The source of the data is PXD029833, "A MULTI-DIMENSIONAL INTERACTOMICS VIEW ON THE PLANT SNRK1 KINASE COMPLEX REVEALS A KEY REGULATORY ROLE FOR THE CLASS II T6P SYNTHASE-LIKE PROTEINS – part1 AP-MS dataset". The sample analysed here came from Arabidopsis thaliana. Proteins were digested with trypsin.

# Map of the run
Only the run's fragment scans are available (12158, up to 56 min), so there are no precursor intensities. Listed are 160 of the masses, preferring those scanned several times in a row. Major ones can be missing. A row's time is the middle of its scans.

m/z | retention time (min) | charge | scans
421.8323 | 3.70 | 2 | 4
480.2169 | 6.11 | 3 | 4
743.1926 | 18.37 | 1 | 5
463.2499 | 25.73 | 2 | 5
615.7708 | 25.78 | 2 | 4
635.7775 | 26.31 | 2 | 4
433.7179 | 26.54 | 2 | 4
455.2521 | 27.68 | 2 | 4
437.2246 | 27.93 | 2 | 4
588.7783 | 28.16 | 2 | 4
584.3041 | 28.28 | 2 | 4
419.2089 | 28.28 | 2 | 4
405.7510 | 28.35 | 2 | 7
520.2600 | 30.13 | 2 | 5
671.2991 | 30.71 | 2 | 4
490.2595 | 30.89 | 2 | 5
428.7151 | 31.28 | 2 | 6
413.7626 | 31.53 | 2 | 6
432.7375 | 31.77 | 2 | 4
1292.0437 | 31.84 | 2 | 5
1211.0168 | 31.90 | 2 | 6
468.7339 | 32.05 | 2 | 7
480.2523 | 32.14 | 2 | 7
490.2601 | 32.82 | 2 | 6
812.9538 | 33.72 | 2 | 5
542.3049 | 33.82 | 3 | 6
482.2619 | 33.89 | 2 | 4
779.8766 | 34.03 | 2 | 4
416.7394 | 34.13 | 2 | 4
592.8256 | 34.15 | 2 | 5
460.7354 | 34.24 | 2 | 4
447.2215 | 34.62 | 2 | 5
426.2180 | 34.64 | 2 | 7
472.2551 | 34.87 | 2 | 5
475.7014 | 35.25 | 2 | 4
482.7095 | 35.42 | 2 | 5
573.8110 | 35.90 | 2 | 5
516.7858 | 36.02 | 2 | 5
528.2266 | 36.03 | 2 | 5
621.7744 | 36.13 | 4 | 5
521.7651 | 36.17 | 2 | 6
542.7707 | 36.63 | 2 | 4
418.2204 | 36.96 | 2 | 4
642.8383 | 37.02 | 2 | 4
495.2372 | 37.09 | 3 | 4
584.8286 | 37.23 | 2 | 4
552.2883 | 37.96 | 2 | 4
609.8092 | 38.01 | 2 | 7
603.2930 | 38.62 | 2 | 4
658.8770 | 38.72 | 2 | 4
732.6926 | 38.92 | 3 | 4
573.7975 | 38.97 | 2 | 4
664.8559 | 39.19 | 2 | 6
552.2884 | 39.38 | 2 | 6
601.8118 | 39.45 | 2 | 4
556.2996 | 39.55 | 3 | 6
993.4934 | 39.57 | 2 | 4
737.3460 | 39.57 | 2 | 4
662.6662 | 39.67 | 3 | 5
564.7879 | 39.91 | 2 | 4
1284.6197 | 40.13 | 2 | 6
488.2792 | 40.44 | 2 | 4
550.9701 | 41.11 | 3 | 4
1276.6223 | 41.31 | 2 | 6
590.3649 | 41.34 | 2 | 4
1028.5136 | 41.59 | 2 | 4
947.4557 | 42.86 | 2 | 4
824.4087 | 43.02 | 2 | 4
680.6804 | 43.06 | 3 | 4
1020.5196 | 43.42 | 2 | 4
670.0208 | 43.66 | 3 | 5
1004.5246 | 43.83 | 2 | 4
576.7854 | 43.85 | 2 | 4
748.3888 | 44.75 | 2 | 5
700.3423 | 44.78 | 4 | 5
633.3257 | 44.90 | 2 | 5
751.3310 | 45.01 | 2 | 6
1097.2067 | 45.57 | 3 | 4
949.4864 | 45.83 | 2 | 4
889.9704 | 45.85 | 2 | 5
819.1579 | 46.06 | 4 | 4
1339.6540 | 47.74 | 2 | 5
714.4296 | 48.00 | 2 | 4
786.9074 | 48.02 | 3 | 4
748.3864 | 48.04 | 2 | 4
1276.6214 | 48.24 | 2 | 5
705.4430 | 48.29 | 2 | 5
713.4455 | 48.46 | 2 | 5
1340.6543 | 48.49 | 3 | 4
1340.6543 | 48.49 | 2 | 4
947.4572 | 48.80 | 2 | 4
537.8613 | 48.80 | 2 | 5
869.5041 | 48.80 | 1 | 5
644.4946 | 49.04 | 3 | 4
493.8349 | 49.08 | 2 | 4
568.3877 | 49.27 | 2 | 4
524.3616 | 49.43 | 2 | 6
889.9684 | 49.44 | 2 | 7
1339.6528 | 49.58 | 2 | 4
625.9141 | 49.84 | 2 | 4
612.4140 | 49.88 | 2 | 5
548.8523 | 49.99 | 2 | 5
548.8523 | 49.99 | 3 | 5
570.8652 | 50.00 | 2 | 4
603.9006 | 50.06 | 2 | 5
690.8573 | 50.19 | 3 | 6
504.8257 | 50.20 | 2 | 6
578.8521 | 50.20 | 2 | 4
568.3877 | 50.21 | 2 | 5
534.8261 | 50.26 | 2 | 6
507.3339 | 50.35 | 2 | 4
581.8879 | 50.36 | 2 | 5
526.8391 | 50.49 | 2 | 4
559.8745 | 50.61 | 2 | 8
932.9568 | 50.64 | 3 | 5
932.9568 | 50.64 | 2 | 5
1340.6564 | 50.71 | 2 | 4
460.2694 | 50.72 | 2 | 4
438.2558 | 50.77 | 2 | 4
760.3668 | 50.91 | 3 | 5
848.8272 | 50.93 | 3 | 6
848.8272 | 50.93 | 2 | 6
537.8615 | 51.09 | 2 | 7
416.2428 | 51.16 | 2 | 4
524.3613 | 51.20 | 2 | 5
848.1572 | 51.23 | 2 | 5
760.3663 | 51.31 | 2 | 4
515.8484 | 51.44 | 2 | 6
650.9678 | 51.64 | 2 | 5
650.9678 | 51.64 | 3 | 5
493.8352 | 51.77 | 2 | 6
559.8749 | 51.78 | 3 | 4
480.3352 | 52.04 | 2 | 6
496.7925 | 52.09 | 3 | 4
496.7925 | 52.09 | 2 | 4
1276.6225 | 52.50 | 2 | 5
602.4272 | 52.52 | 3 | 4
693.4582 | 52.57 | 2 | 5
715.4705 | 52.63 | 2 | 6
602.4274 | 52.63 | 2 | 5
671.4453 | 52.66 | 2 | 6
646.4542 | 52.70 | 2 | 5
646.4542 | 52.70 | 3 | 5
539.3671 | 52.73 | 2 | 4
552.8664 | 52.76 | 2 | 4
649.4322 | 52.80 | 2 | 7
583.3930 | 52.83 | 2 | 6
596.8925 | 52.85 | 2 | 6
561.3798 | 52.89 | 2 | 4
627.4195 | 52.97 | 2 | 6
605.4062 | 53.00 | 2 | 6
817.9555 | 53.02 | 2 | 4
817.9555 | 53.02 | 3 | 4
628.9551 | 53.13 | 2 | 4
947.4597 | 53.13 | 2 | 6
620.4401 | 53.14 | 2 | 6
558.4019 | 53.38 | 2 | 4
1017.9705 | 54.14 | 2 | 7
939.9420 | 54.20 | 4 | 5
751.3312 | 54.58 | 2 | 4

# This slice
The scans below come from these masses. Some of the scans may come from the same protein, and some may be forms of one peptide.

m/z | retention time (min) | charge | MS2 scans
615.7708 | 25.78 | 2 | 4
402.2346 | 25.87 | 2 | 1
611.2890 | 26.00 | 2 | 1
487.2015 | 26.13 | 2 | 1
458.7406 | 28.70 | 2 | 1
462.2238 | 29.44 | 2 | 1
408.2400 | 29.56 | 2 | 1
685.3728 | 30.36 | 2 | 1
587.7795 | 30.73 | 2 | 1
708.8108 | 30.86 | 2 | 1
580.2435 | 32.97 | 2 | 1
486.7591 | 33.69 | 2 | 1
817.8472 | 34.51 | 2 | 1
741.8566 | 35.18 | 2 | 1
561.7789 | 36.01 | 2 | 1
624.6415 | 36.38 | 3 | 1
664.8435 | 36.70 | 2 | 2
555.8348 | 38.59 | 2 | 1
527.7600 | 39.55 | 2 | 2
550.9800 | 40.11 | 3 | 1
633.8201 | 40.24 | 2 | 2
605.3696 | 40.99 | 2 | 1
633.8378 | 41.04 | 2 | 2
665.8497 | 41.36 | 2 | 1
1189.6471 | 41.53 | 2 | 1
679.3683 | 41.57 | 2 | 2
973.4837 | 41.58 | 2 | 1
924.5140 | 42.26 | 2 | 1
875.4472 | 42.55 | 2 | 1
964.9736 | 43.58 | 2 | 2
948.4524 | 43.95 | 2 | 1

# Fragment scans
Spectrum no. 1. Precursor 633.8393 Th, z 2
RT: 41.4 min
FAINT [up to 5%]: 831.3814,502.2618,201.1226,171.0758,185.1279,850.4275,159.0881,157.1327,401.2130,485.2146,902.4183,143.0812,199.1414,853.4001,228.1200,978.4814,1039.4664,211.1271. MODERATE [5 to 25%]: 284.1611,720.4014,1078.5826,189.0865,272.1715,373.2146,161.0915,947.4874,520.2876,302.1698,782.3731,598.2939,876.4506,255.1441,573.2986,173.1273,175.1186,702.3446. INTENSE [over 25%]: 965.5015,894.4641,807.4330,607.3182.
Peptide call: TSIASSLSFTPR
How sure: 0.99
Lower-ranked matches: n/a
Ion assignments: 175.1186 y(1); 272.1715 y(2); 520.2876 y(4); 607.3182 y(5); 720.4014 y(6); 807.4330 y(7); 965.5015 y(9); 1078.5826 y(10); 189.0865 b(2); 302.1698 b(3); 255.1441 y(2)-NH3; 947.4874 y(9)-H2O; 171.0758 b(2)-H2O; 284.1611 b(3)-H2O; 876.4506 b(9)-H2O; 161.0915 a(2); 157.1327 internal IA-CO; 173.1273 internal SI-CO; 185.1279 internal IA; 201.1226 internal SI

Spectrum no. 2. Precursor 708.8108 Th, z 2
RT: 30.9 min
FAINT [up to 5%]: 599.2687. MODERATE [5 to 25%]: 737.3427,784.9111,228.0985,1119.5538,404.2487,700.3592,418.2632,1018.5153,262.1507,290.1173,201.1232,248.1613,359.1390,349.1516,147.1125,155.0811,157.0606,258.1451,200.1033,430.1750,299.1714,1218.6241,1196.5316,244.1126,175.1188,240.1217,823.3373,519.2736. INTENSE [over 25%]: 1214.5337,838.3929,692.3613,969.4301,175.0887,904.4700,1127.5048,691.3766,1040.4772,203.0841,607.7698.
Peptide call: AMSSAMTMSDKEK
How sure: 0.99
Lower-ranked matches: n/a
Ion assignments: 147.1125 y(1); 404.2487 y(3); 519.2736 y(4); 737.3427 y(6); 838.3929 y(7); 969.4301 y(8); 1040.4772 y(9); 1127.5048 y(10); 1214.5337 y(11); 607.7698 y(11)(2+); 203.0841 b(2); 290.1173 b(3); 258.1451 y(2)-H2O; 1196.5316 y(11)-H2O; 359.1390 b(4)-H2O; 430.1750 b(5)-H2O; 175.0887 a(2)

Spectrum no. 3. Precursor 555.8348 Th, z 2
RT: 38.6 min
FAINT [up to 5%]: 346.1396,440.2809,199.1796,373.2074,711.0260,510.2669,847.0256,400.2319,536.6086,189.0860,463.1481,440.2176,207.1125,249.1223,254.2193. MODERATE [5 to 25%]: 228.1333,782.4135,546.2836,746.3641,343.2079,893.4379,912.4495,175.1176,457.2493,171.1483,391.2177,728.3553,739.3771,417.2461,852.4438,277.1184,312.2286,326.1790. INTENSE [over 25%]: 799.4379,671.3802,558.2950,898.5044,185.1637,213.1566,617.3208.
Peptide call: VLVQITNPAR
How sure: 0.99
Lower-ranked matches: n/a
Ion assignments: 175.1176 y(1); 343.2079 y(3); 457.2493 y(4); 558.2950 y(5); 671.3802 y(6); 799.4379 y(7); 898.5044 y(8); 213.1566 b(2); 312.2286 b(3); 440.2809 b(4); 326.1790 y(3)-NH3; 440.2176 y(4)-NH3; 782.4135 y(7)-NH3; 391.2177 y(7)-H2O(2+); 185.1637 a(2); 228.1333 internal VQ

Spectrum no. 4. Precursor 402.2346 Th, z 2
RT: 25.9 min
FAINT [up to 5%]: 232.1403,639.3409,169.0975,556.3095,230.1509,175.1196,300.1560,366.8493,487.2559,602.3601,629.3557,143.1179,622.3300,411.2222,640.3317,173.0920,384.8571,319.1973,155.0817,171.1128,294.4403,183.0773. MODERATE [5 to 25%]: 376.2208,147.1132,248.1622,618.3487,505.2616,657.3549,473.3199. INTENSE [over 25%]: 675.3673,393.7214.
Peptide call: KGIEGATK
How sure: 0.99
Lower-ranked matches: n/a
Ion assignments: 147.1132 y(1); 248.1622 y(2); 319.1973 y(3); 376.2208 y(4); 505.2616 y(5); 618.3487 y(6); 675.3673 y(7); 556.3095 b(6); 657.3549 b(7); 230.1509 y(2)-H2O; 487.2559 y(5)-H2O; 169.0975 b(2)-NH3; 411.2222 b(4)-NH3; 639.3409 b(7)-H2O; 640.3317 b(7)-NH3; 393.7214 precursor-NH3(2+); 143.1179 internal GI-CO; 155.0817 internal AT-H2O; 171.1128 internal GI; 173.0920 internal AT; 300.1560 internal GIE

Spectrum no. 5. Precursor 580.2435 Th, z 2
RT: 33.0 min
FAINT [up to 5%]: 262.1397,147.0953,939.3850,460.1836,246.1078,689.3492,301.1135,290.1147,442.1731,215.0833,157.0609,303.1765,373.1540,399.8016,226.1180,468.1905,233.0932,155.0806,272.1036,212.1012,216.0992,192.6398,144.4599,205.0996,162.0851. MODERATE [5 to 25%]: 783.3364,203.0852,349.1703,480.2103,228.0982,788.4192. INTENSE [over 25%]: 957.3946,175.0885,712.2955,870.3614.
Against scan 2, this peptide measures about 257.13 Da lighter. The peaks in common include scan 2's b(2) and b(3). Moved by the same mass: scan 2's y(4) to 262.1397 (y(2) here), y(6) to 480.2103 (y(4) here), y(8) to 712.2955 (y(6) here), y(9) to 783.3364 (y(7) here), y(10) to 870.3614 (y(8) here).
Peptide call: AMSSAMTMSDK
How sure: 0.99
Lower-ranked matches: n/a
Ion assignments: 262.1397 y(2); 349.1703 y(3); 480.2103 y(4); 712.2955 y(6); 783.3364 y(7); 870.3614 y(8); 957.3946 y(9); 203.0852 b(2); 290.1147 b(3); 939.3850 y(9)-H2O; 272.1036 b(3)-H2O; 175.0885 a(2); 205.0996 internal MT-CO; 215.0833 internal MT-H2O; 228.0982 internal SSA-H2O; 233.0932 internal MT; 246.1078 internal SSA

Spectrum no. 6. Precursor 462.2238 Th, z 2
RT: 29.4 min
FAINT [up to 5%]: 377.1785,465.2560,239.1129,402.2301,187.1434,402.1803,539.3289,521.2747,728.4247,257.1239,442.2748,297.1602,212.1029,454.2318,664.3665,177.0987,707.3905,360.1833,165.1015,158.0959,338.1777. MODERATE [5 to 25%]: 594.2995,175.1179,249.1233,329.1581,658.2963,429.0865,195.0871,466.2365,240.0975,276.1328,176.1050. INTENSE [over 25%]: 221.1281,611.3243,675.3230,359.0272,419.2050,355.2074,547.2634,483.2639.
Peptide call: TFQQPM(ox)R
How sure: 0.90
Lower-ranked matches: n/a
Ion assignments: 175.1179 y(1); 419.2050 y(3); 547.2634 y(4); 675.3230 y(5); 249.1233 b(2); 377.1785 b(3); 355.2074 y(3)-CH4SO; 402.1803 y(3)-NH3; 483.2639 y(4)-CH4SO; 611.3243 y(5)-CH4SO; 658.2963 y(5)-NH3; 221.1281 a(2); 257.1239 internal QQ; 276.1328 internal FQ

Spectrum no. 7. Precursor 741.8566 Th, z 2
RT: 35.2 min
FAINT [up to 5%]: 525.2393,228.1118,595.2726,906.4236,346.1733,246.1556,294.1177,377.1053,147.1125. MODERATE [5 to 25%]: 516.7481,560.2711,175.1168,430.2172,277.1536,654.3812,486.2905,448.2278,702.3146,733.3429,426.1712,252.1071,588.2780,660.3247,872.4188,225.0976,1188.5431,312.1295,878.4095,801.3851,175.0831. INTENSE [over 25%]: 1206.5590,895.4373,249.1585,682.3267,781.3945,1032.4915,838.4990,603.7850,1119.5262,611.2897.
Peptide call: YISSHNVAYW(ox)AR
How sure: 0.75
Lower-ranked matches: none of these, probability 0.25
Ion assignments: 175.1168 y(1); 246.1556 y(2); 448.2278 y(3); 611.2897 y(4); 682.3267 y(5); 781.3945 y(6); 895.4373 y(7); 1032.4915 y(8); 516.7481 y(8)(2+); 1119.5262 y(9); 560.2711 y(9)(2+); 1206.5590 y(10); 603.7850 y(10)(2+); 660.3247 y(11)(2+); 277.1536 b(2); 588.2780 b(5); 702.3146 b(6); 801.3851 b(7); 872.4188 b(8); 430.2172 y(3)-H2O; 878.4095 y(7)-NH3; 1188.5431 y(10)-H2O; 595.2726 y(10)-NH3(2+); 346.1733 b(3)-H2O; 249.1585 a(2); 733.3429 precursor-NH3(2+); 225.0976 internal SH; 252.1071 internal HN; 294.1177 internal SSH-H2O; 312.1295 internal SSH; 426.1712 internal SSHN

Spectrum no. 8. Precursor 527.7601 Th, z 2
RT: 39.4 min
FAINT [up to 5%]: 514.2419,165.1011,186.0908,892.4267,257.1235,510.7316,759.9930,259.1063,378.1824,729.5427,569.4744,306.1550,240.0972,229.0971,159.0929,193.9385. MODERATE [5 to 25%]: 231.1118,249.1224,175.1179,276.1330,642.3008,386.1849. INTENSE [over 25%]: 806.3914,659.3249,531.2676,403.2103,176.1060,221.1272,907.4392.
Peptide call: FTFQQPMR
How sure: 0.99
Lower-ranked matches: n/a
Ion assignments: 175.1179 y(1); 306.1550 y(2); 403.2103 y(3); 531.2676 y(4); 659.3249 y(5); 806.3914 y(6); 907.4392 y(7); 249.1224 b(2); 386.1849 y(3)-NH3; 514.2419 y(4)-NH3; 642.3008 y(5)-NH3; 231.1118 b(2)-H2O; 378.1824 b(3)-H2O; 221.1272 a(2); 229.0971 internal PM; 257.1235 internal QQ; 276.1330 internal FQ

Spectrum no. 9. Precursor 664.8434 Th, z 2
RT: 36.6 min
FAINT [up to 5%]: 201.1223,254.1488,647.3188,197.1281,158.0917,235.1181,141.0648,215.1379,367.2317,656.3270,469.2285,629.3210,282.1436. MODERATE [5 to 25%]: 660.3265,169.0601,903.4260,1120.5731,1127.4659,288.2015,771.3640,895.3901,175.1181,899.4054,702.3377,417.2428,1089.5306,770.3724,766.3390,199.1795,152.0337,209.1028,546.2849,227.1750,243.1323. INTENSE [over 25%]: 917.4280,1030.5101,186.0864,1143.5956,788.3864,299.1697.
Peptide call: GQLLEQNEELR
How sure: 0.99
Lower-ranked matches: n/a
Ion assignments: 175.1181 y(1); 288.2015 y(2); 417.2428 y(3); 546.2849 y(4); 660.3265 y(5); 788.3864 y(6); 917.4280 y(7); 1030.5101 y(8); 1143.5956 y(9); 186.0864 b(2); 299.1697 b(3); 770.3724 y(6)-H2O; 771.3640 y(6)-NH3; 169.0601 b(2)-NH3; 282.1436 b(3)-NH3; 158.0917 a(2); 656.3270 precursor-NH3(2+); 199.1795 internal LL-CO; 215.1379 internal LE-CO; 227.1750 internal LL; 243.1323 internal LE

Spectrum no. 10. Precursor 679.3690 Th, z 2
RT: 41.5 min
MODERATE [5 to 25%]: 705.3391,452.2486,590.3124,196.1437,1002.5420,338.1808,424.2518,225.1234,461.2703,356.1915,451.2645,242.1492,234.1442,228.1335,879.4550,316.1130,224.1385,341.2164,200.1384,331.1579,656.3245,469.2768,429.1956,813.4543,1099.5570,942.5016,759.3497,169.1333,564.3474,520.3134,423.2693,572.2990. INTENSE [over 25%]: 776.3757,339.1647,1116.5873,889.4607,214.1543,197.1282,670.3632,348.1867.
Peptide call: QINLIADEINSK
How sure: 0.99
Lower-ranked matches: n/a
Ion assignments: 234.1442 y(2); 348.1867 y(3); 461.2703 y(4); 590.3124 y(5); 705.3391 y(6); 776.3757 y(7); 889.4607 y(8); 1002.5420 y(9); 1116.5873 y(10); 242.1492 b(2); 356.1915 b(3); 469.2768 b(4); 331.1579 y(3)-NH3; 572.2990 y(5)-H2O; 759.3497 y(7)-NH3; 1099.5570 y(10)-NH3; 224.1385 b(2)-H2O; 225.1234 b(2)-NH3; 338.1808 b(3)-H2O; 339.1647 b(3)-NH3; 451.2645 b(4)-H2O; 452.2486 b(4)-NH3; 564.3474 b(5)-H2O; 879.4550 b(8)-H2O; 214.1543 a(2); 670.3632 precursor-H2O(2+); 200.1384 internal IN-CO; 228.1335 internal IN; 316.1130 internal ADE; 341.2164 internal INL; 429.1956 internal IADE

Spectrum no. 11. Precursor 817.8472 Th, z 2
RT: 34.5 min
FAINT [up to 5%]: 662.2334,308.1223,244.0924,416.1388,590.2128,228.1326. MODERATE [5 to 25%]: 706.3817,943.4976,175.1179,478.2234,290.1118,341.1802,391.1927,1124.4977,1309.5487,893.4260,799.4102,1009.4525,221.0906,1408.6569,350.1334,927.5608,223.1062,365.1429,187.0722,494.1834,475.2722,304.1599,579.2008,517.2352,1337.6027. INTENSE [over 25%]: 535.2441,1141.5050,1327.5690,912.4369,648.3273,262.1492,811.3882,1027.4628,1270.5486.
Peptide call: GSYGENDTYLGSSER
How sure: 0.99
Lower-ranked matches: n/a
Ion assignments: 175.1179 y(1); 304.1599 y(2); 391.1927 y(3); 478.2234 y(4); 535.2441 y(5); 648.3273 y(6); 811.3882 y(7); 912.4369 y(8); 1027.4628 y(9); 1141.5050 y(10); 1270.5486 y(11); 1327.5690 y(12); 308.1223 b(3); 365.1429 b(4); 494.1834 b(5); 517.2352 y(5)-H2O; 1009.4525 y(9)-H2O; 1309.5487 y(12)-H2O; 290.1118 b(3)-H2O; 590.2128 b(6)-H2O; 187.0722 internal GE; 221.0906 internal YG; 244.0924 internal EN; 350.1334 internal YGE; 416.1388 internal GEND

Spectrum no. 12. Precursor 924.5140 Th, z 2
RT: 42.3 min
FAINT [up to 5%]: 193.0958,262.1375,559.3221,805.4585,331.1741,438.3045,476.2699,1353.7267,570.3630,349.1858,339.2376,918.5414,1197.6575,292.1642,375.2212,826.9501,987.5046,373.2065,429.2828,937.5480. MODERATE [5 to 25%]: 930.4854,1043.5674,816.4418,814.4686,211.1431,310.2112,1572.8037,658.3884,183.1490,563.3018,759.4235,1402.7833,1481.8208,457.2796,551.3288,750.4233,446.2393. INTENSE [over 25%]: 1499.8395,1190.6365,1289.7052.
Peptide call: GYKPIVFINGPVSTLDK
How sure: 0.99
Lower-ranked matches: n/a
Ion assignments: 262.1375 y(2); 375.2212 y(3); 476.2699 y(4); 563.3018 y(5); 759.4235 y(7); 816.4418 y(8); 930.4854 y(9); 1043.5674 y(10); 1190.6365 y(11); 1289.7052 y(12); 1402.7833 y(13); 1499.8395 y(14); 750.4233 y(14)(2+); 814.4686 y(15)(2+); 349.1858 b(3); 446.2393 b(4); 559.3221 b(5); 658.3884 b(6); 805.4585 b(7); 918.5414 b(8); 1481.8208 y(14)-H2O; 331.1741 b(3)-H2O; 193.0958 a(2); 183.1490 internal PI-CO; 211.1431 internal PI; 292.1642 internal YK; 310.2112 internal PIV; 339.2376 internal KPI; 438.3045 internal KPIV; 457.2796 internal PIVF; 570.3630 internal PIVFI

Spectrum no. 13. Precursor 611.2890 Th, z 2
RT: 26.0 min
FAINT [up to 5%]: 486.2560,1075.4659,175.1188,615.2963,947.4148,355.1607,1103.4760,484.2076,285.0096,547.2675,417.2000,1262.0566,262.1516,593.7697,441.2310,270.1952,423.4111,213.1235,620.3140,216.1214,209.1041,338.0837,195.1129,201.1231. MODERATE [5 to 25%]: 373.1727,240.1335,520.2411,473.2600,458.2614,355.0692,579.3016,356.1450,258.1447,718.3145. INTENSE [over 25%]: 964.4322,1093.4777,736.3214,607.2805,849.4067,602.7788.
Peptide call: KEDIESGSNSR
How sure: 0.99
Lower-ranked matches: n/a
Ion assignments: 175.1188 y(1); 262.1516 y(2); 607.2805 y(6); 736.3214 y(7); 849.4067 y(8); 964.4322 y(9); 1093.4777 y(10); 258.1447 b(2); 373.1727 b(3); 486.2560 b(4); 615.2963 b(5); 718.3145 y(7)-H2O; 947.4148 y(9)-NH3; 1075.4659 y(10)-H2O; 240.1335 b(2)-H2O; 355.1607 b(3)-H2O; 356.1450 b(3)-NH3; 458.2614 a(4); 602.7788 precursor-NH3(2+)

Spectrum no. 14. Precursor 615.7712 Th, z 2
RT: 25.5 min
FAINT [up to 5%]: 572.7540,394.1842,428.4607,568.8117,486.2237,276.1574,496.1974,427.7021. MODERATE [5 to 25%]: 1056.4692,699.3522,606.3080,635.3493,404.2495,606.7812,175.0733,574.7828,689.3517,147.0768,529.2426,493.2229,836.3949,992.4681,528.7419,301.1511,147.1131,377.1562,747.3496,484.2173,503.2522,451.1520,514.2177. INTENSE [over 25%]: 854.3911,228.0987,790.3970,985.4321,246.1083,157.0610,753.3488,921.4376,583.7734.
Compared with scan 2, this peptide measures about 186.08 Da lighter. Recurring here: that scan's y(1) and y(3). Moved by the same mass: that scan's y(9) to 854.3911 (y(7) here).
Peptide call: SSAMTM(ox)SDKEK
How sure: 0.99
Lower-ranked matches: n/a
Ion assignments: 147.1131 y(1); 276.1574 y(2); 404.2495 y(3); 606.3080 y(5); 753.3488 y(6); 854.3911 y(7); 427.7021 y(7)(2+); 985.4321 y(8); 493.2229 y(8)(2+); 1056.4692 y(9); 528.7419 y(9)(2+); 175.0733 b(2); 246.1083 b(3); 377.1562 b(4); 689.3517 y(6)-CH4SO; 790.3970 y(7)-CH4SO; 836.3949 y(7)-H2O; 921.4376 y(8)-CH4SO; 484.2173 y(8)-H2O(2+); 157.0610 b(2)-H2O; 228.0987 b(3)-H2O; 147.0768 a(2); 583.7734 precursor-CH4SO(2+); 451.1520 internal TM(ox)SD

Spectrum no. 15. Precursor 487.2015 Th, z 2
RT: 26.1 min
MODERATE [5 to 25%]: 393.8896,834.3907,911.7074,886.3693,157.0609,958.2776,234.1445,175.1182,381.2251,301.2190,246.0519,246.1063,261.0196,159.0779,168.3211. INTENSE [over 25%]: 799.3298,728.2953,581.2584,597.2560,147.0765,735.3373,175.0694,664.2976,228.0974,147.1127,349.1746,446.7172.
Compared with scan 14, the neutral mass is about 257.14 Da lighter. The peaks in common include scan 14's b(2), b(3) and y(1). Shifted by that mass: that scan's y(5) to 349.1746 (y(3) here), y(7) to 597.2560 (y(5) here), y(8) to 728.2953 (y(6) here), y(9) to 799.3298 (y(7) here).
Peptide call: SSAMTM(ox)SDK
How sure: 0.65
Lower-ranked matches: SSAM(ox)TMSDK, probability 0.35
These differ only in where the modification sits.
Ion assignments (top candidate): 147.1127 y(1); 349.1746 y(3); 597.2560 y(5); 728.2953 y(6); 799.3298 y(7); 886.3693 y(8); 175.0694 b(2); 246.1063 b(3); 664.2976 y(6)-CH4SO; 735.3373 y(7)-CH4SO; 157.0609 b(2)-H2O; 228.0974 b(3)-H2O; 147.0765 a(2); 159.0779 internal SA

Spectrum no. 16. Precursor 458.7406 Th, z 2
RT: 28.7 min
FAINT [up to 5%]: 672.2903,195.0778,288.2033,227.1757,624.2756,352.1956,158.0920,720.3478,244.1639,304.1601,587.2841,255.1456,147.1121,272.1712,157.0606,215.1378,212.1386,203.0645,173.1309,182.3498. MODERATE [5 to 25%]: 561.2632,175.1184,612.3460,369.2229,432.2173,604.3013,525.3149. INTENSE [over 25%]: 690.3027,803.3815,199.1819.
Peptide call: IIEEQER
How sure: 0.99
Lower-ranked matches: n/a
Ion assignments: 175.1184 y(1); 304.1601 y(2); 432.2173 y(3); 561.2632 y(4); 690.3027 y(5); 803.3815 y(6); 227.1757 b(2); 158.0920 y(1)-NH3; 672.2903 y(5)-H2O; 199.1819 a(2)
Another precursor seems to contribute: HGSDLNHSGVPPR, 3+, precursor 458.23. Ions: 272.1712 y(2); 369.2229 y(3); 525.3149 y(5); 612.3460 y(6); 624.2756 b(6)

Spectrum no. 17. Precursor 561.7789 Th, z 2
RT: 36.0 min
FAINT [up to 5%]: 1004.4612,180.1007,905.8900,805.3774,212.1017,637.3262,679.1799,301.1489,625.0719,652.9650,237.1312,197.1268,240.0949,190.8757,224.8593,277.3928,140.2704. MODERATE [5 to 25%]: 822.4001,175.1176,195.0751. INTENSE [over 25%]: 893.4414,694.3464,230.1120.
Peptide call: TQAQGSLFDR
How sure: 0.99
Lower-ranked matches: n/a
Ion assignments: 175.1176 y(1); 637.3262 y(5); 694.3464 y(6); 822.4001 y(7); 893.4414 y(8); 230.1120 b(2); 301.1489 b(3); 805.3774 y(7)-NH3; 212.1017 b(2)-H2O

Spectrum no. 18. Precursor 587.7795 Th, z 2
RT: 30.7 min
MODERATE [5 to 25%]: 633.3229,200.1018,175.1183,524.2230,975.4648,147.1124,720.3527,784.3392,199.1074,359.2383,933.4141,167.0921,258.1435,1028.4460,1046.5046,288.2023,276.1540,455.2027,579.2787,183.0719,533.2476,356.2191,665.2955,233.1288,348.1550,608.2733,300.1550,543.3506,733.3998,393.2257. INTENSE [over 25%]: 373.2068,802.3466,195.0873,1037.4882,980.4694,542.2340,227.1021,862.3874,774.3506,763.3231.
Peptide call: HGPYSPYPEK
How sure: 0.99
Lower-ranked matches: n/a
Ion assignments: 147.1124 y(1); 276.1540 y(2); 373.2068 y(3); 633.3229 y(5); 720.3527 y(6); 980.4694 y(8); 1037.4882 y(9); 195.0873 b(2); 455.2027 b(4); 542.2340 b(5); 802.3466 b(7); 1028.4460 b(9); 258.1435 y(2)-H2O; 524.2230 b(5)-H2O; 784.3392 b(7)-H2O; 167.0921 a(2); 774.3506 a(7); 199.1074 internal PE-CO; 227.1021 internal PE; 348.1550 internal PYS; 608.2733 internal PYSPY

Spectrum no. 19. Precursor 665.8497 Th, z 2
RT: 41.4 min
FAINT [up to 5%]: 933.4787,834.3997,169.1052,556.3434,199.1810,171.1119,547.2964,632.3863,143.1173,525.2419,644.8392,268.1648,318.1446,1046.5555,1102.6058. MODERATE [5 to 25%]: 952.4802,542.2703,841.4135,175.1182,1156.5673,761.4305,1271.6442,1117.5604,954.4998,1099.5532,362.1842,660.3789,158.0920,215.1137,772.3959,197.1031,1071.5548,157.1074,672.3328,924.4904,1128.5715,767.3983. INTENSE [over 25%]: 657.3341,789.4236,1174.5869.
Peptide call: RGYIGLEYFGR
How sure: 0.99
Lower-ranked matches: n/a
Ion assignments: 175.1182 y(1); 542.2703 y(4); 841.4135 y(7); 954.4998 y(8); 1117.5604 y(9); 1174.5869 y(10); 547.2964 b(5); 660.3789 b(6); 789.4236 b(7); 952.4802 b(8); 1099.5532 b(9); 1156.5673 b(10); 157.1074 y(1)-H2O; 158.0920 y(1)-NH3; 215.1137 y(2)-NH3; 362.1842 y(3)-NH3; 525.2419 y(4)-NH3; 197.1031 b(2)-NH3; 772.3959 b(7)-NH3; 632.3863 a(6); 761.4305 a(7); 924.4904 a(8); 1071.5548 a(9); 1128.5715 a(10); 657.3341 precursor-NH3(2+); 143.1173 internal IG-CO; 171.1119 internal IG

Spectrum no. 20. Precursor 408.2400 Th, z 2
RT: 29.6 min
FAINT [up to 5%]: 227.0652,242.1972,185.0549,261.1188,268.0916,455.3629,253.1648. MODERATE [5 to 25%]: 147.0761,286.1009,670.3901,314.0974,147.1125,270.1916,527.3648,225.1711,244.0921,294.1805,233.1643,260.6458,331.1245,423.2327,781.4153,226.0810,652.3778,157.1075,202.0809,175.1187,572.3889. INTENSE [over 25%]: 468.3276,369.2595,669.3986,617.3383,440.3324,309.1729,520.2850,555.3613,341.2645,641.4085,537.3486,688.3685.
Peptide call: RIVVSNQ
How sure: 0.98
Lower-ranked matches: n/a
Ion assignments: 147.0761 y(1); 261.1188 y(2); 270.1916 b(2); 369.2595 b(3); 468.3276 b(4); 555.3613 b(5); 669.3986 b(6); 244.0921 y(2)-NH3; 331.1245 y(3)-NH3; 253.1648 b(2)-NH3; 537.3486 b(5)-H2O; 652.3778 b(6)-NH3; 242.1972 a(2); 341.2645 a(3); 440.3324 a(4); 527.3648 a(5); 641.4085 a(6); 202.0809 internal SN

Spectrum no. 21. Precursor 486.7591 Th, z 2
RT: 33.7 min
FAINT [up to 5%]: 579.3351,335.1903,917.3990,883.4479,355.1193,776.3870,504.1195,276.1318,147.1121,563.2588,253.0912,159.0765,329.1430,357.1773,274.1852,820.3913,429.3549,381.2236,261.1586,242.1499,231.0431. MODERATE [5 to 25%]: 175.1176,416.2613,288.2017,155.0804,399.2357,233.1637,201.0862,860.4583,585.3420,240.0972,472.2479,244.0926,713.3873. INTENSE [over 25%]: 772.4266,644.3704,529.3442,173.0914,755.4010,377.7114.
Peptide call: AEQDLQLR
How sure: 0.99
Lower-ranked matches: n/a
Ion assignments: 175.1176 y(1); 288.2017 y(2); 416.2613 y(3); 529.3442 y(4); 644.3704 y(5); 772.4266 y(6); 201.0862 b(2); 329.1430 b(3); 399.2357 y(3)-NH3; 755.4010 y(6)-NH3; 377.7114 y(6)-H2O(2+); 173.0914 a(2); 242.1499 internal LQ; 244.0926 internal QD; 357.1773 internal QDL

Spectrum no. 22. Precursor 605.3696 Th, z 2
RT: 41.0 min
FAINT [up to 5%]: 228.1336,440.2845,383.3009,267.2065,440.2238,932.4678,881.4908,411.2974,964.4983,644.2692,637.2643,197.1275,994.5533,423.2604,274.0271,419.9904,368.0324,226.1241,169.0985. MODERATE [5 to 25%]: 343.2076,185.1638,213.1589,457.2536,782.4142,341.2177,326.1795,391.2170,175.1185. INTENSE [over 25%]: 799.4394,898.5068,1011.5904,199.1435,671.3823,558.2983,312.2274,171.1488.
Against scan 3, the neutral mass is about 99.07 Da heavier. The peaks in common include that scan's y(1), y(3), y(4), y(5), y(6), y(7) and y(8). Moved by the same mass: scan 3's b(2) to 312.2274 (b(3) here), b(3) to 411.2974 (b(4) here).
Peptide call: VVLVQITNPAR
How sure: 0.99
Lower-ranked matches: n/a
Ion assignments: 175.1185 y(1); 343.2076 y(3); 457.2536 y(4); 558.2983 y(5); 671.3823 y(6); 799.4394 y(7); 898.5068 y(8); 1011.5904 y(9); 199.1435 b(2); 312.2274 b(3); 411.2974 b(4); 326.1795 y(3)-NH3; 440.2238 y(4)-NH3; 782.4142 y(7)-NH3; 391.2170 y(7)-H2O(2+); 171.1488 a(2); 383.3009 a(4); 169.0985 internal PA; 185.1638 internal VL-CO; 213.1589 internal VL; 228.1336 internal VQ; 341.2177 internal LVQ; 440.2845 internal VLVQ

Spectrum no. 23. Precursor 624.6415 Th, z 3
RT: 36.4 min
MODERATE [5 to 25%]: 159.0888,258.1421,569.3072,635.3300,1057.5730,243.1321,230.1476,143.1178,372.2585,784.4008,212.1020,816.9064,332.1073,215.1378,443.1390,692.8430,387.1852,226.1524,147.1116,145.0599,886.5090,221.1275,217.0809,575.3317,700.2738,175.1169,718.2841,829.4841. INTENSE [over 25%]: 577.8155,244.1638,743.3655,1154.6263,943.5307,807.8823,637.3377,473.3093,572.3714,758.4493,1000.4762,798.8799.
Peptide call: SGLETDDPNGGAWVTKPK
How sure: 0.99
Lower-ranked matches: n/a
Ion assignments: 147.1116 y(1); 244.1638 y(2); 372.2585 y(3); 473.3093 y(4); 572.3714 y(5); 758.4493 y(6); 829.4841 y(7); 886.5090 y(8); 943.5307 y(9); 1057.5730 y(10); 1154.6263 y(11); 577.8155 y(11)(2+); 635.3300 y(12)(2+); 692.8430 y(13)(2+); 743.3655 y(14)(2+); 807.8823 y(15)(2+); 145.0599 b(2); 258.1421 b(3); 387.1852 b(4); 718.2841 b(7); 226.1524 y(2)-H2O; 569.3072 y(11)-NH3(2+); 798.8799 y(15)-H2O(2+); 700.2738 b(7)-H2O; 230.1476 a(3); 212.1020 internal PN; 215.1378 internal LE-CO; 217.0809 internal TD; 243.1321 internal LE; 332.1073 internal TDD; 159.0888 imm(W)

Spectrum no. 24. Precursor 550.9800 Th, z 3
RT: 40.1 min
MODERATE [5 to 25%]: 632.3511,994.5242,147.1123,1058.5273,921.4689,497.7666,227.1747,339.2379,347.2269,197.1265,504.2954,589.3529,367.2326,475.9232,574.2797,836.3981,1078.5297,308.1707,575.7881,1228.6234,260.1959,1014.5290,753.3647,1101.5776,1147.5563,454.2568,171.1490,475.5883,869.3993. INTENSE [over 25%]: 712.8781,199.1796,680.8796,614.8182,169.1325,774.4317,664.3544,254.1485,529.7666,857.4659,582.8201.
Peptide call: ILPVGIHM(ox)GQIESIK
How sure: 0.99
Lower-ranked matches: n/a
Ion assignments: 147.1123 y(1); 260.1959 y(2); 347.2269 y(3); 589.3529 y(5); 774.4317 y(7); 921.4689 y(8); 1058.5273 y(9); 529.7666 y(9)(2+); 1228.6234 y(11); 614.8182 y(11)(2+); 664.3544 y(12)(2+); 712.8781 y(13)(2+); 475.5883 y(13)(3+); 227.1747 b(2); 857.4659 y(8)-CH4SO; 994.5242 y(9)-CH4SO; 497.7666 y(9)-CH4SO(2+); 582.8201 y(11)-CH4SO(2+); 632.3511 y(12)-CH4SO(2+); 680.8796 y(13)-CH4SO(2+); 199.1796 a(2); 169.1325 internal PV-CO; 197.1265 internal PV; 254.1485 internal PVG; 308.1707 internal GIH; 367.2326 internal LPVG; 475.9232 y(13)(3+) 13C

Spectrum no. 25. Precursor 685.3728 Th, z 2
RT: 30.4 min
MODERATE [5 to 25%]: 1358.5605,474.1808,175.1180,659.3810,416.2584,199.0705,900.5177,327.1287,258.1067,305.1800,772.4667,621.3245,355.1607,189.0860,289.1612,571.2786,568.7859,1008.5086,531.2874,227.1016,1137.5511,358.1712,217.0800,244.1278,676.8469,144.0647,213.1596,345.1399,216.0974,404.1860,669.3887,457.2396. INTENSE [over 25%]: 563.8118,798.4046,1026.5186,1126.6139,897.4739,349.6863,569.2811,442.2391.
Peptide call: KDPEQIKDQIR
How sure: 0.99
Lower-ranked matches: n/a
Ion assignments: 175.1180 y(1); 416.2584 y(3); 531.2874 y(4); 659.3810 y(5); 772.4667 y(6); 900.5177 y(7); 1126.6139 y(9); 563.8118 y(9)(2+); 621.3245 y(10)(2+); 244.1278 b(2); 227.1016 b(2)-NH3; 355.1607 internal PEQ

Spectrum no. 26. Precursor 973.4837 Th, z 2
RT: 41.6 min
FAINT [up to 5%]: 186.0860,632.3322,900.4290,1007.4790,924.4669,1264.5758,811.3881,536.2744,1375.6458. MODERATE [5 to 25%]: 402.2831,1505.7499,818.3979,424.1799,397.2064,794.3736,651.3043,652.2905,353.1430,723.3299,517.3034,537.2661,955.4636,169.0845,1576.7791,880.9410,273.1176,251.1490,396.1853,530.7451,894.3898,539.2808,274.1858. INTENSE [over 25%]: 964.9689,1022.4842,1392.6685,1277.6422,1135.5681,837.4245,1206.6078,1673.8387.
Peptide call: QGSPALDAALGFGEDDVRK
How sure: 0.99
Lower-ranked matches: n/a
Ion assignments: 402.2831 y(3); 517.3034 y(4); 632.3322 y(5); 818.3979 y(7); 1022.4842 y(9); 1135.5681 y(10); 1206.6078 y(11); 1277.6422 y(12); 1392.6685 y(13); 1505.7499 y(14); 1576.7791 y(15); 1673.8387 y(16); 837.4245 y(16)(2+); 880.9410 y(17)(2+); 186.0860 b(2); 273.1176 b(3); 811.3881 b(9); 924.4669 b(10); 900.4290 b(18)(2+); 1375.6458 y(13)-NH3; 353.1430 b(4)-NH3; 424.1799 b(5)-NH3; 536.2744 b(6)-H2O; 537.2661 b(6)-NH3; 651.3043 b(7)-H2O; 652.2905 b(7)-NH3; 723.3299 b(8)-NH3; 964.9689 precursor-NH3(2+); 397.2064 internal PALD; 539.2808 internal PALDAA

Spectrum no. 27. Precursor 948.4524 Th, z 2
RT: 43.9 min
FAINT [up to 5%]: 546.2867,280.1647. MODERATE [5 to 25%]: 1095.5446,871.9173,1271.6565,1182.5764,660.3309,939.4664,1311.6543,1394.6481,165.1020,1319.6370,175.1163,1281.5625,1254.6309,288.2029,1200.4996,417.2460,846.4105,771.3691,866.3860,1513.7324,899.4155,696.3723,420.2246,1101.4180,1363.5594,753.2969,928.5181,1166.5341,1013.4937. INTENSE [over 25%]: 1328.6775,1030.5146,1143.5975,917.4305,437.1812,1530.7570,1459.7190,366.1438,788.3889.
Against scan 9, this peptide measures about 567.22 Da heavier. Recurring here: scan 9's y(2), y(3), y(4), y(5), y(6), y(7), y(8) and y(9). Shifted by that mass: scan 9's b(2) to 753.2969 (b(6) here), b(3) to 866.3860 (b(7) here).
Peptide call: FW(diox)AMGQLLEQNEELR
How sure: 0.90
Lower-ranked matches: n/a
Ion assignments: 175.1163 y(1); 288.2029 y(2); 417.2460 y(3); 546.2867 y(4); 660.3309 y(5); 788.3889 y(6); 917.4305 y(7); 1030.5146 y(8); 1143.5975 y(9); 1271.6565 y(10); 1328.6775 y(11); 1459.7190 y(12); 1530.7570 y(13); 366.1438 b(2); 437.1812 b(3); 753.2969 b(6); 866.3860 b(7); 771.3691 y(6)-NH3; 899.4155 y(7)-H2O; 1013.4937 y(8)-NH3; 1254.6309 y(10)-NH3; 1311.6543 y(11)-NH3; 1513.7324 y(13)-NH3

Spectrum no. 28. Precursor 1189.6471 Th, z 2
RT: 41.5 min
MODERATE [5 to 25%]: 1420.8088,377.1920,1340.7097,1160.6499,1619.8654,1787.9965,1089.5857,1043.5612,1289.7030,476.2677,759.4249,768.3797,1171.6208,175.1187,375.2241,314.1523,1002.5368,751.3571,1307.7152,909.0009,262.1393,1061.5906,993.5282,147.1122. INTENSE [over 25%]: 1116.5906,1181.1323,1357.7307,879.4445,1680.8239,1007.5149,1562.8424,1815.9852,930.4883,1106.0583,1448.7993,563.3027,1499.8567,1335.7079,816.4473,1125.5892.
Compared with scan 12, this peptide measures about 530.27 Da heavier. Recurring here: scan 12's y(4), y(5), y(7), y(8), y(9), y(10), y(12) and y(14). Moved by the same mass: scan 12's b(3) to 879.4445 (b(8) here), b(5) to 1089.5857 (b(10) here), b(7) to 1335.7079 (b(12) here), b(8) to 1448.7993 (b(13) here).
Peptide call: YGRPGGYKPIVFINGPVSTLDK
How sure: 0.99
Lower-ranked matches: n/a
Ion assignments: 147.1122 y(1); 262.1393 y(2); 375.2241 y(3); 476.2677 y(4); 563.3027 y(5); 759.4249 y(7); 816.4473 y(8); 930.4883 y(9); 1043.5612 y(10); 1289.7030 y(12); 1499.8567 y(14); 377.1920 b(3); 751.3571 b(7); 879.4445 b(8); 1089.5857 b(10); 1335.7079 b(12); 1448.7993 b(13); 1562.8424 b(14); 1619.8654 b(15); 1815.9852 b(17); 1002.5368 b(19)(2+); 1116.5906 b(21)(2+); 1171.6208 b(11)-NH3; 993.5282 b(19)-H2O(2+); 1061.5906 a(10); 1307.7152 a(12); 1420.8088 a(13); 1787.9965 a(17); 1181.1323 precursor-NH3(2+)

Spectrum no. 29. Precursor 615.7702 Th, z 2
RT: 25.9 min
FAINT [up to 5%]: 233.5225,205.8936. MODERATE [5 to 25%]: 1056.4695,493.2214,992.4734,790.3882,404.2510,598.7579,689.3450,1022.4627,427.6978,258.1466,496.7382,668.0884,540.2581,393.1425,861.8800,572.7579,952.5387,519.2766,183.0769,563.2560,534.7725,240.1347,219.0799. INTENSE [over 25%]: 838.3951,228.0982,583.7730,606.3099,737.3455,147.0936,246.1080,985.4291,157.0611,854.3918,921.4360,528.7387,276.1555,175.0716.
Same precursor as scan 14 and at about the same time. A modification may sit on another residue here, which would move the fragments between the two sites. The peaks in common include scan 14's b(3), y(2), y(3), y(5), y(8), y(8)(2+), y(9) and y(9)(2+).
Peptide call: SSAM(ox)TMSDKEK
How sure: 0.75
Lower-ranked matches: SSAMTM(ox)SDKEK, probability 0.25
These differ only in where the modification sits.
Ion assignments (top candidate): 276.1555 y(2); 404.2510 y(3); 519.2766 y(4); 606.3099 y(5); 737.3455 y(6); 838.3951 y(7); 985.4291 y(8); 493.2214 y(8)(2+); 1056.4695 y(9); 528.7387 y(9)(2+); 175.0716 b(2); 246.1080 b(3); 393.1425 b(4); 258.1466 y(2)-H2O; 921.4360 y(8)-CH4SO; 992.4734 y(9)-CH4SO; 496.7382 y(9)-CH4SO(2+); 563.2560 y(10)-H2O(2+); 157.0611 b(2)-H2O; 228.0982 b(3)-H2O; 583.7730 precursor-CH4SO(2+); 219.0799 internal AM(ox)

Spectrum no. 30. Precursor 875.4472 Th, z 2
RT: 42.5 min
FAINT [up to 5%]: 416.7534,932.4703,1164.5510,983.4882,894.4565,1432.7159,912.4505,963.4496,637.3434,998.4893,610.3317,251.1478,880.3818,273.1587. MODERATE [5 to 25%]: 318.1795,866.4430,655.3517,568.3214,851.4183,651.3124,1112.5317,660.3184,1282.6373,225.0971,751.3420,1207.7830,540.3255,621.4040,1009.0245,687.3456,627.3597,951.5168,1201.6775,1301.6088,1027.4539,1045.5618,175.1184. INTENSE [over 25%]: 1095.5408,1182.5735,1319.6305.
Peptide call: GIFLHSPFPSSEIYR
How sure: 0.99
Lower-ranked matches: n/a
Ion assignments: 175.1184 y(1); 851.4183 y(7); 998.4893 y(8); 1095.5408 y(9); 1182.5735 y(10); 1319.6305 y(11); 660.3184 y(11)(2+); 1432.7159 y(12); 318.1795 b(3); 568.3214 b(5); 655.3517 b(6); 1301.6088 y(11)-H2O; 651.3124 y(11)-H2O(2+); 637.3434 b(6)-H2O; 540.3255 a(5); 627.3597 a(6); 866.4430 precursor-H2O(2+); 225.0971 internal HS; 251.1478 internal LH

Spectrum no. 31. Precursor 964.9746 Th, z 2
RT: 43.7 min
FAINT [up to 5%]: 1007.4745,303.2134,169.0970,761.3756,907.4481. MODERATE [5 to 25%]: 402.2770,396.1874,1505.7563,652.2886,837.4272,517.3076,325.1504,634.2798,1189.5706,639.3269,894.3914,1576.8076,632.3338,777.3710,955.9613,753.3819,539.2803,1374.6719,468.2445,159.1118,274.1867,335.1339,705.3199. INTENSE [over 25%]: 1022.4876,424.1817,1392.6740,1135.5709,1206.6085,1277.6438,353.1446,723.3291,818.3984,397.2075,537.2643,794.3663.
Relative to scan 26, this peptide measures about 17.02 Da lighter. Shared peaks include that scan's y(7), y(9), y(10), y(11), y(12), y(13), y(14) and y(16)(2+). Shifted by that mass: that scan's b(9) to 794.3663, b(10) to 907.4481.
Peptide call: (pyro)-QGSPALDAALGFGEDDVRK
How sure: 0.99
Lower-ranked matches: n/a
Ion assignments: 303.2134 y(2); 402.2770 y(3); 517.3076 y(4); 632.3338 y(5); 761.3756 y(6); 818.3984 y(7); 1022.4876 y(9); 1135.5709 y(10); 1206.6085 y(11); 1277.6438 y(12); 639.3269 y(12)(2+); 1392.6740 y(13); 1505.7563 y(14); 753.3819 y(14)(2+); 837.4272 y(16)(2+); 353.1446 b(4); 424.1817 b(5); 537.2643 b(6); 652.2886 b(7); 723.3291 b(8); 794.3663 b(9); 907.4481 b(10); 1374.6719 y(13)-H2O; 335.1339 b(4)-H2O; 634.2798 b(7)-H2O; 705.3199 b(8)-H2O; 325.1504 a(4); 396.1874 a(5); 955.9613 precursor-H2O(2+); 169.0970 internal PA; 397.2075 internal PALD; 468.2445 internal PALDA; 539.2803 internal PALDAA

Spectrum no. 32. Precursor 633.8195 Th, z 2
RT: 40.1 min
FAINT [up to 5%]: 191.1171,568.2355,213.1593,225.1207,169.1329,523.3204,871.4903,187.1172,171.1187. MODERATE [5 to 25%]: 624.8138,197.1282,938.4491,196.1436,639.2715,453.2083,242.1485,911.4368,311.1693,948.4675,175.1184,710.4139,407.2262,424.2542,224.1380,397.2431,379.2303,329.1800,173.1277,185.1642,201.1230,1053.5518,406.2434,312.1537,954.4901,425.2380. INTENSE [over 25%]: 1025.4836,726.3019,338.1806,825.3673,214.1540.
Peptide call: QLSLVSADDYR
How sure: 0.99
Lower-ranked matches: n/a
Ion assignments: 175.1184 y(1); 338.1806 y(2); 453.2083 y(3); 568.2355 y(4); 639.2715 y(5); 726.3019 y(6); 825.3673 y(7); 938.4491 y(8); 1025.4836 y(9); 242.1485 b(2); 329.1800 b(3); 224.1380 b(2)-H2O; 225.1207 b(2)-NH3; 311.1693 b(3)-H2O; 312.1537 b(3)-NH3; 424.2542 b(4)-H2O; 425.2380 b(4)-NH3; 523.3204 b(5)-H2O; 911.4368 b(9)-H2O; 214.1540 a(2); 624.8138 precursor-H2O(2+); 173.1277 internal LS-CO; 185.1642 internal LV-CO; 201.1230 internal LS; 213.1593 internal LV

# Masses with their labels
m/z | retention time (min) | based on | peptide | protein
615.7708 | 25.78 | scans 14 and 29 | SSAMTM(ox)SDKEK | TPS11
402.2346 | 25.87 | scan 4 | KGIEGATK | TCTP1
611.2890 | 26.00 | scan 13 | KEDIESGSNSR | Uncharacterized protein (A0A178V8C7)
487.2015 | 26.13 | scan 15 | SSAMTM(ox)SDK (site uncertain) | TPS11
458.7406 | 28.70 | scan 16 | IIEEQER | Uncharacterized protein (A0A178V8C7)
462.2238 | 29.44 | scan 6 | TFQQPM(ox)R | a variant or close relative of TPS11
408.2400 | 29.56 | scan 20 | RIVVSNQ | TPS11
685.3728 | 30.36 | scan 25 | KDPEQIKDQIR | ELF5
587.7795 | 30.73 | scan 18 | HGPYSPYPEK | Uncharacterized protein (A0A178V8C7)
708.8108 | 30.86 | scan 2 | AMSSAMTMSDKEK | TPS11
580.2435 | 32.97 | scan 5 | AMSSAMTMSDK | TPS11
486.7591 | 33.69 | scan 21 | AEQDLQLR | FLXL3
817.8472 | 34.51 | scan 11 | GSYGENDTYLGSSER | FLXL3
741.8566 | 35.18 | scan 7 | YISSHNVAYW(ox)AR (uncertain) | TPS11, if the peptide is right
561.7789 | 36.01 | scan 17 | TQAQGSLFDR | TPS11
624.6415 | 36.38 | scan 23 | SGLETDDPNGGAWVTKPK | TPS11
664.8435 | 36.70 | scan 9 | GQLLEQNEELR | TPS11
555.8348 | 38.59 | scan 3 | VLVQITNPAR | TPS11
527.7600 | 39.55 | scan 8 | FTFQQPMR | a variant or close relative of TPS11
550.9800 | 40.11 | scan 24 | ILPVGIHM(ox)GQIESIK | TPS11
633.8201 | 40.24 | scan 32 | QLSLVSADDYR | TPS11
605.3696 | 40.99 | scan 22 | VVLVQITNPAR | TPS11
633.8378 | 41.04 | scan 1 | TSIASSLSFTPR | ELF5
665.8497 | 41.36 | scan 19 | RGYIGLEYFGR | TPS11
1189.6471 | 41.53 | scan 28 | YGRPGGYKPIVFINGPVSTLDK | a variant or close relative of TPS11
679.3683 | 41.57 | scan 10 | QINLIADEINSK | TPS11
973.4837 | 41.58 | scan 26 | QGSPALDAALGFGEDDVRK | TPS11
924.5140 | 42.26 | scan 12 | GYKPIVFINGPVSTLDK | TPS11
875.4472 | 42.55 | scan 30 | GIFLHSPFPSSEIYR | TPS11
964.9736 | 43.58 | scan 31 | (pyro)-QGSPALDAALGFGEDDVRK | TPS11
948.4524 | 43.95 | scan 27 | FW(diox)AMGQLLEQNEELR | TPS11

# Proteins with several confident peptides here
- Scans 1 and 25: 2 peptides of Protein EARLY FLOWERING 5 (ELF5, Q9LV14). These scans cover residues 43-53 and 466-477 of its 520 residues.
- Scans 2, 3, 5, 6, 8, 9, 10, 12, 14, 15, 17, 19, 20, 22, 23, 24, 26, 27, 28, 29, 30, 31 and 32: 21 peptides of Probable alpha,alpha-trehalose-phosphate synthase [UDP-forming] 11 (TPS11, Q9ZV48) or of its close relatives. Scan 7 may belong here too.
- Scans 11 and 21: 2 peptides of Protein FLX-like 3 (FLXL3, Q9C717). These scans cover residues 99-106 and 250-264 of its 283 residues.
- Scans 13, 16 and 18: 3 peptides of Uncharacterized protein (AXX17_At3g44550, A0A178V8C7). These scans cover residues 525-531, 703-713 and 797-806 of its 2221 residues.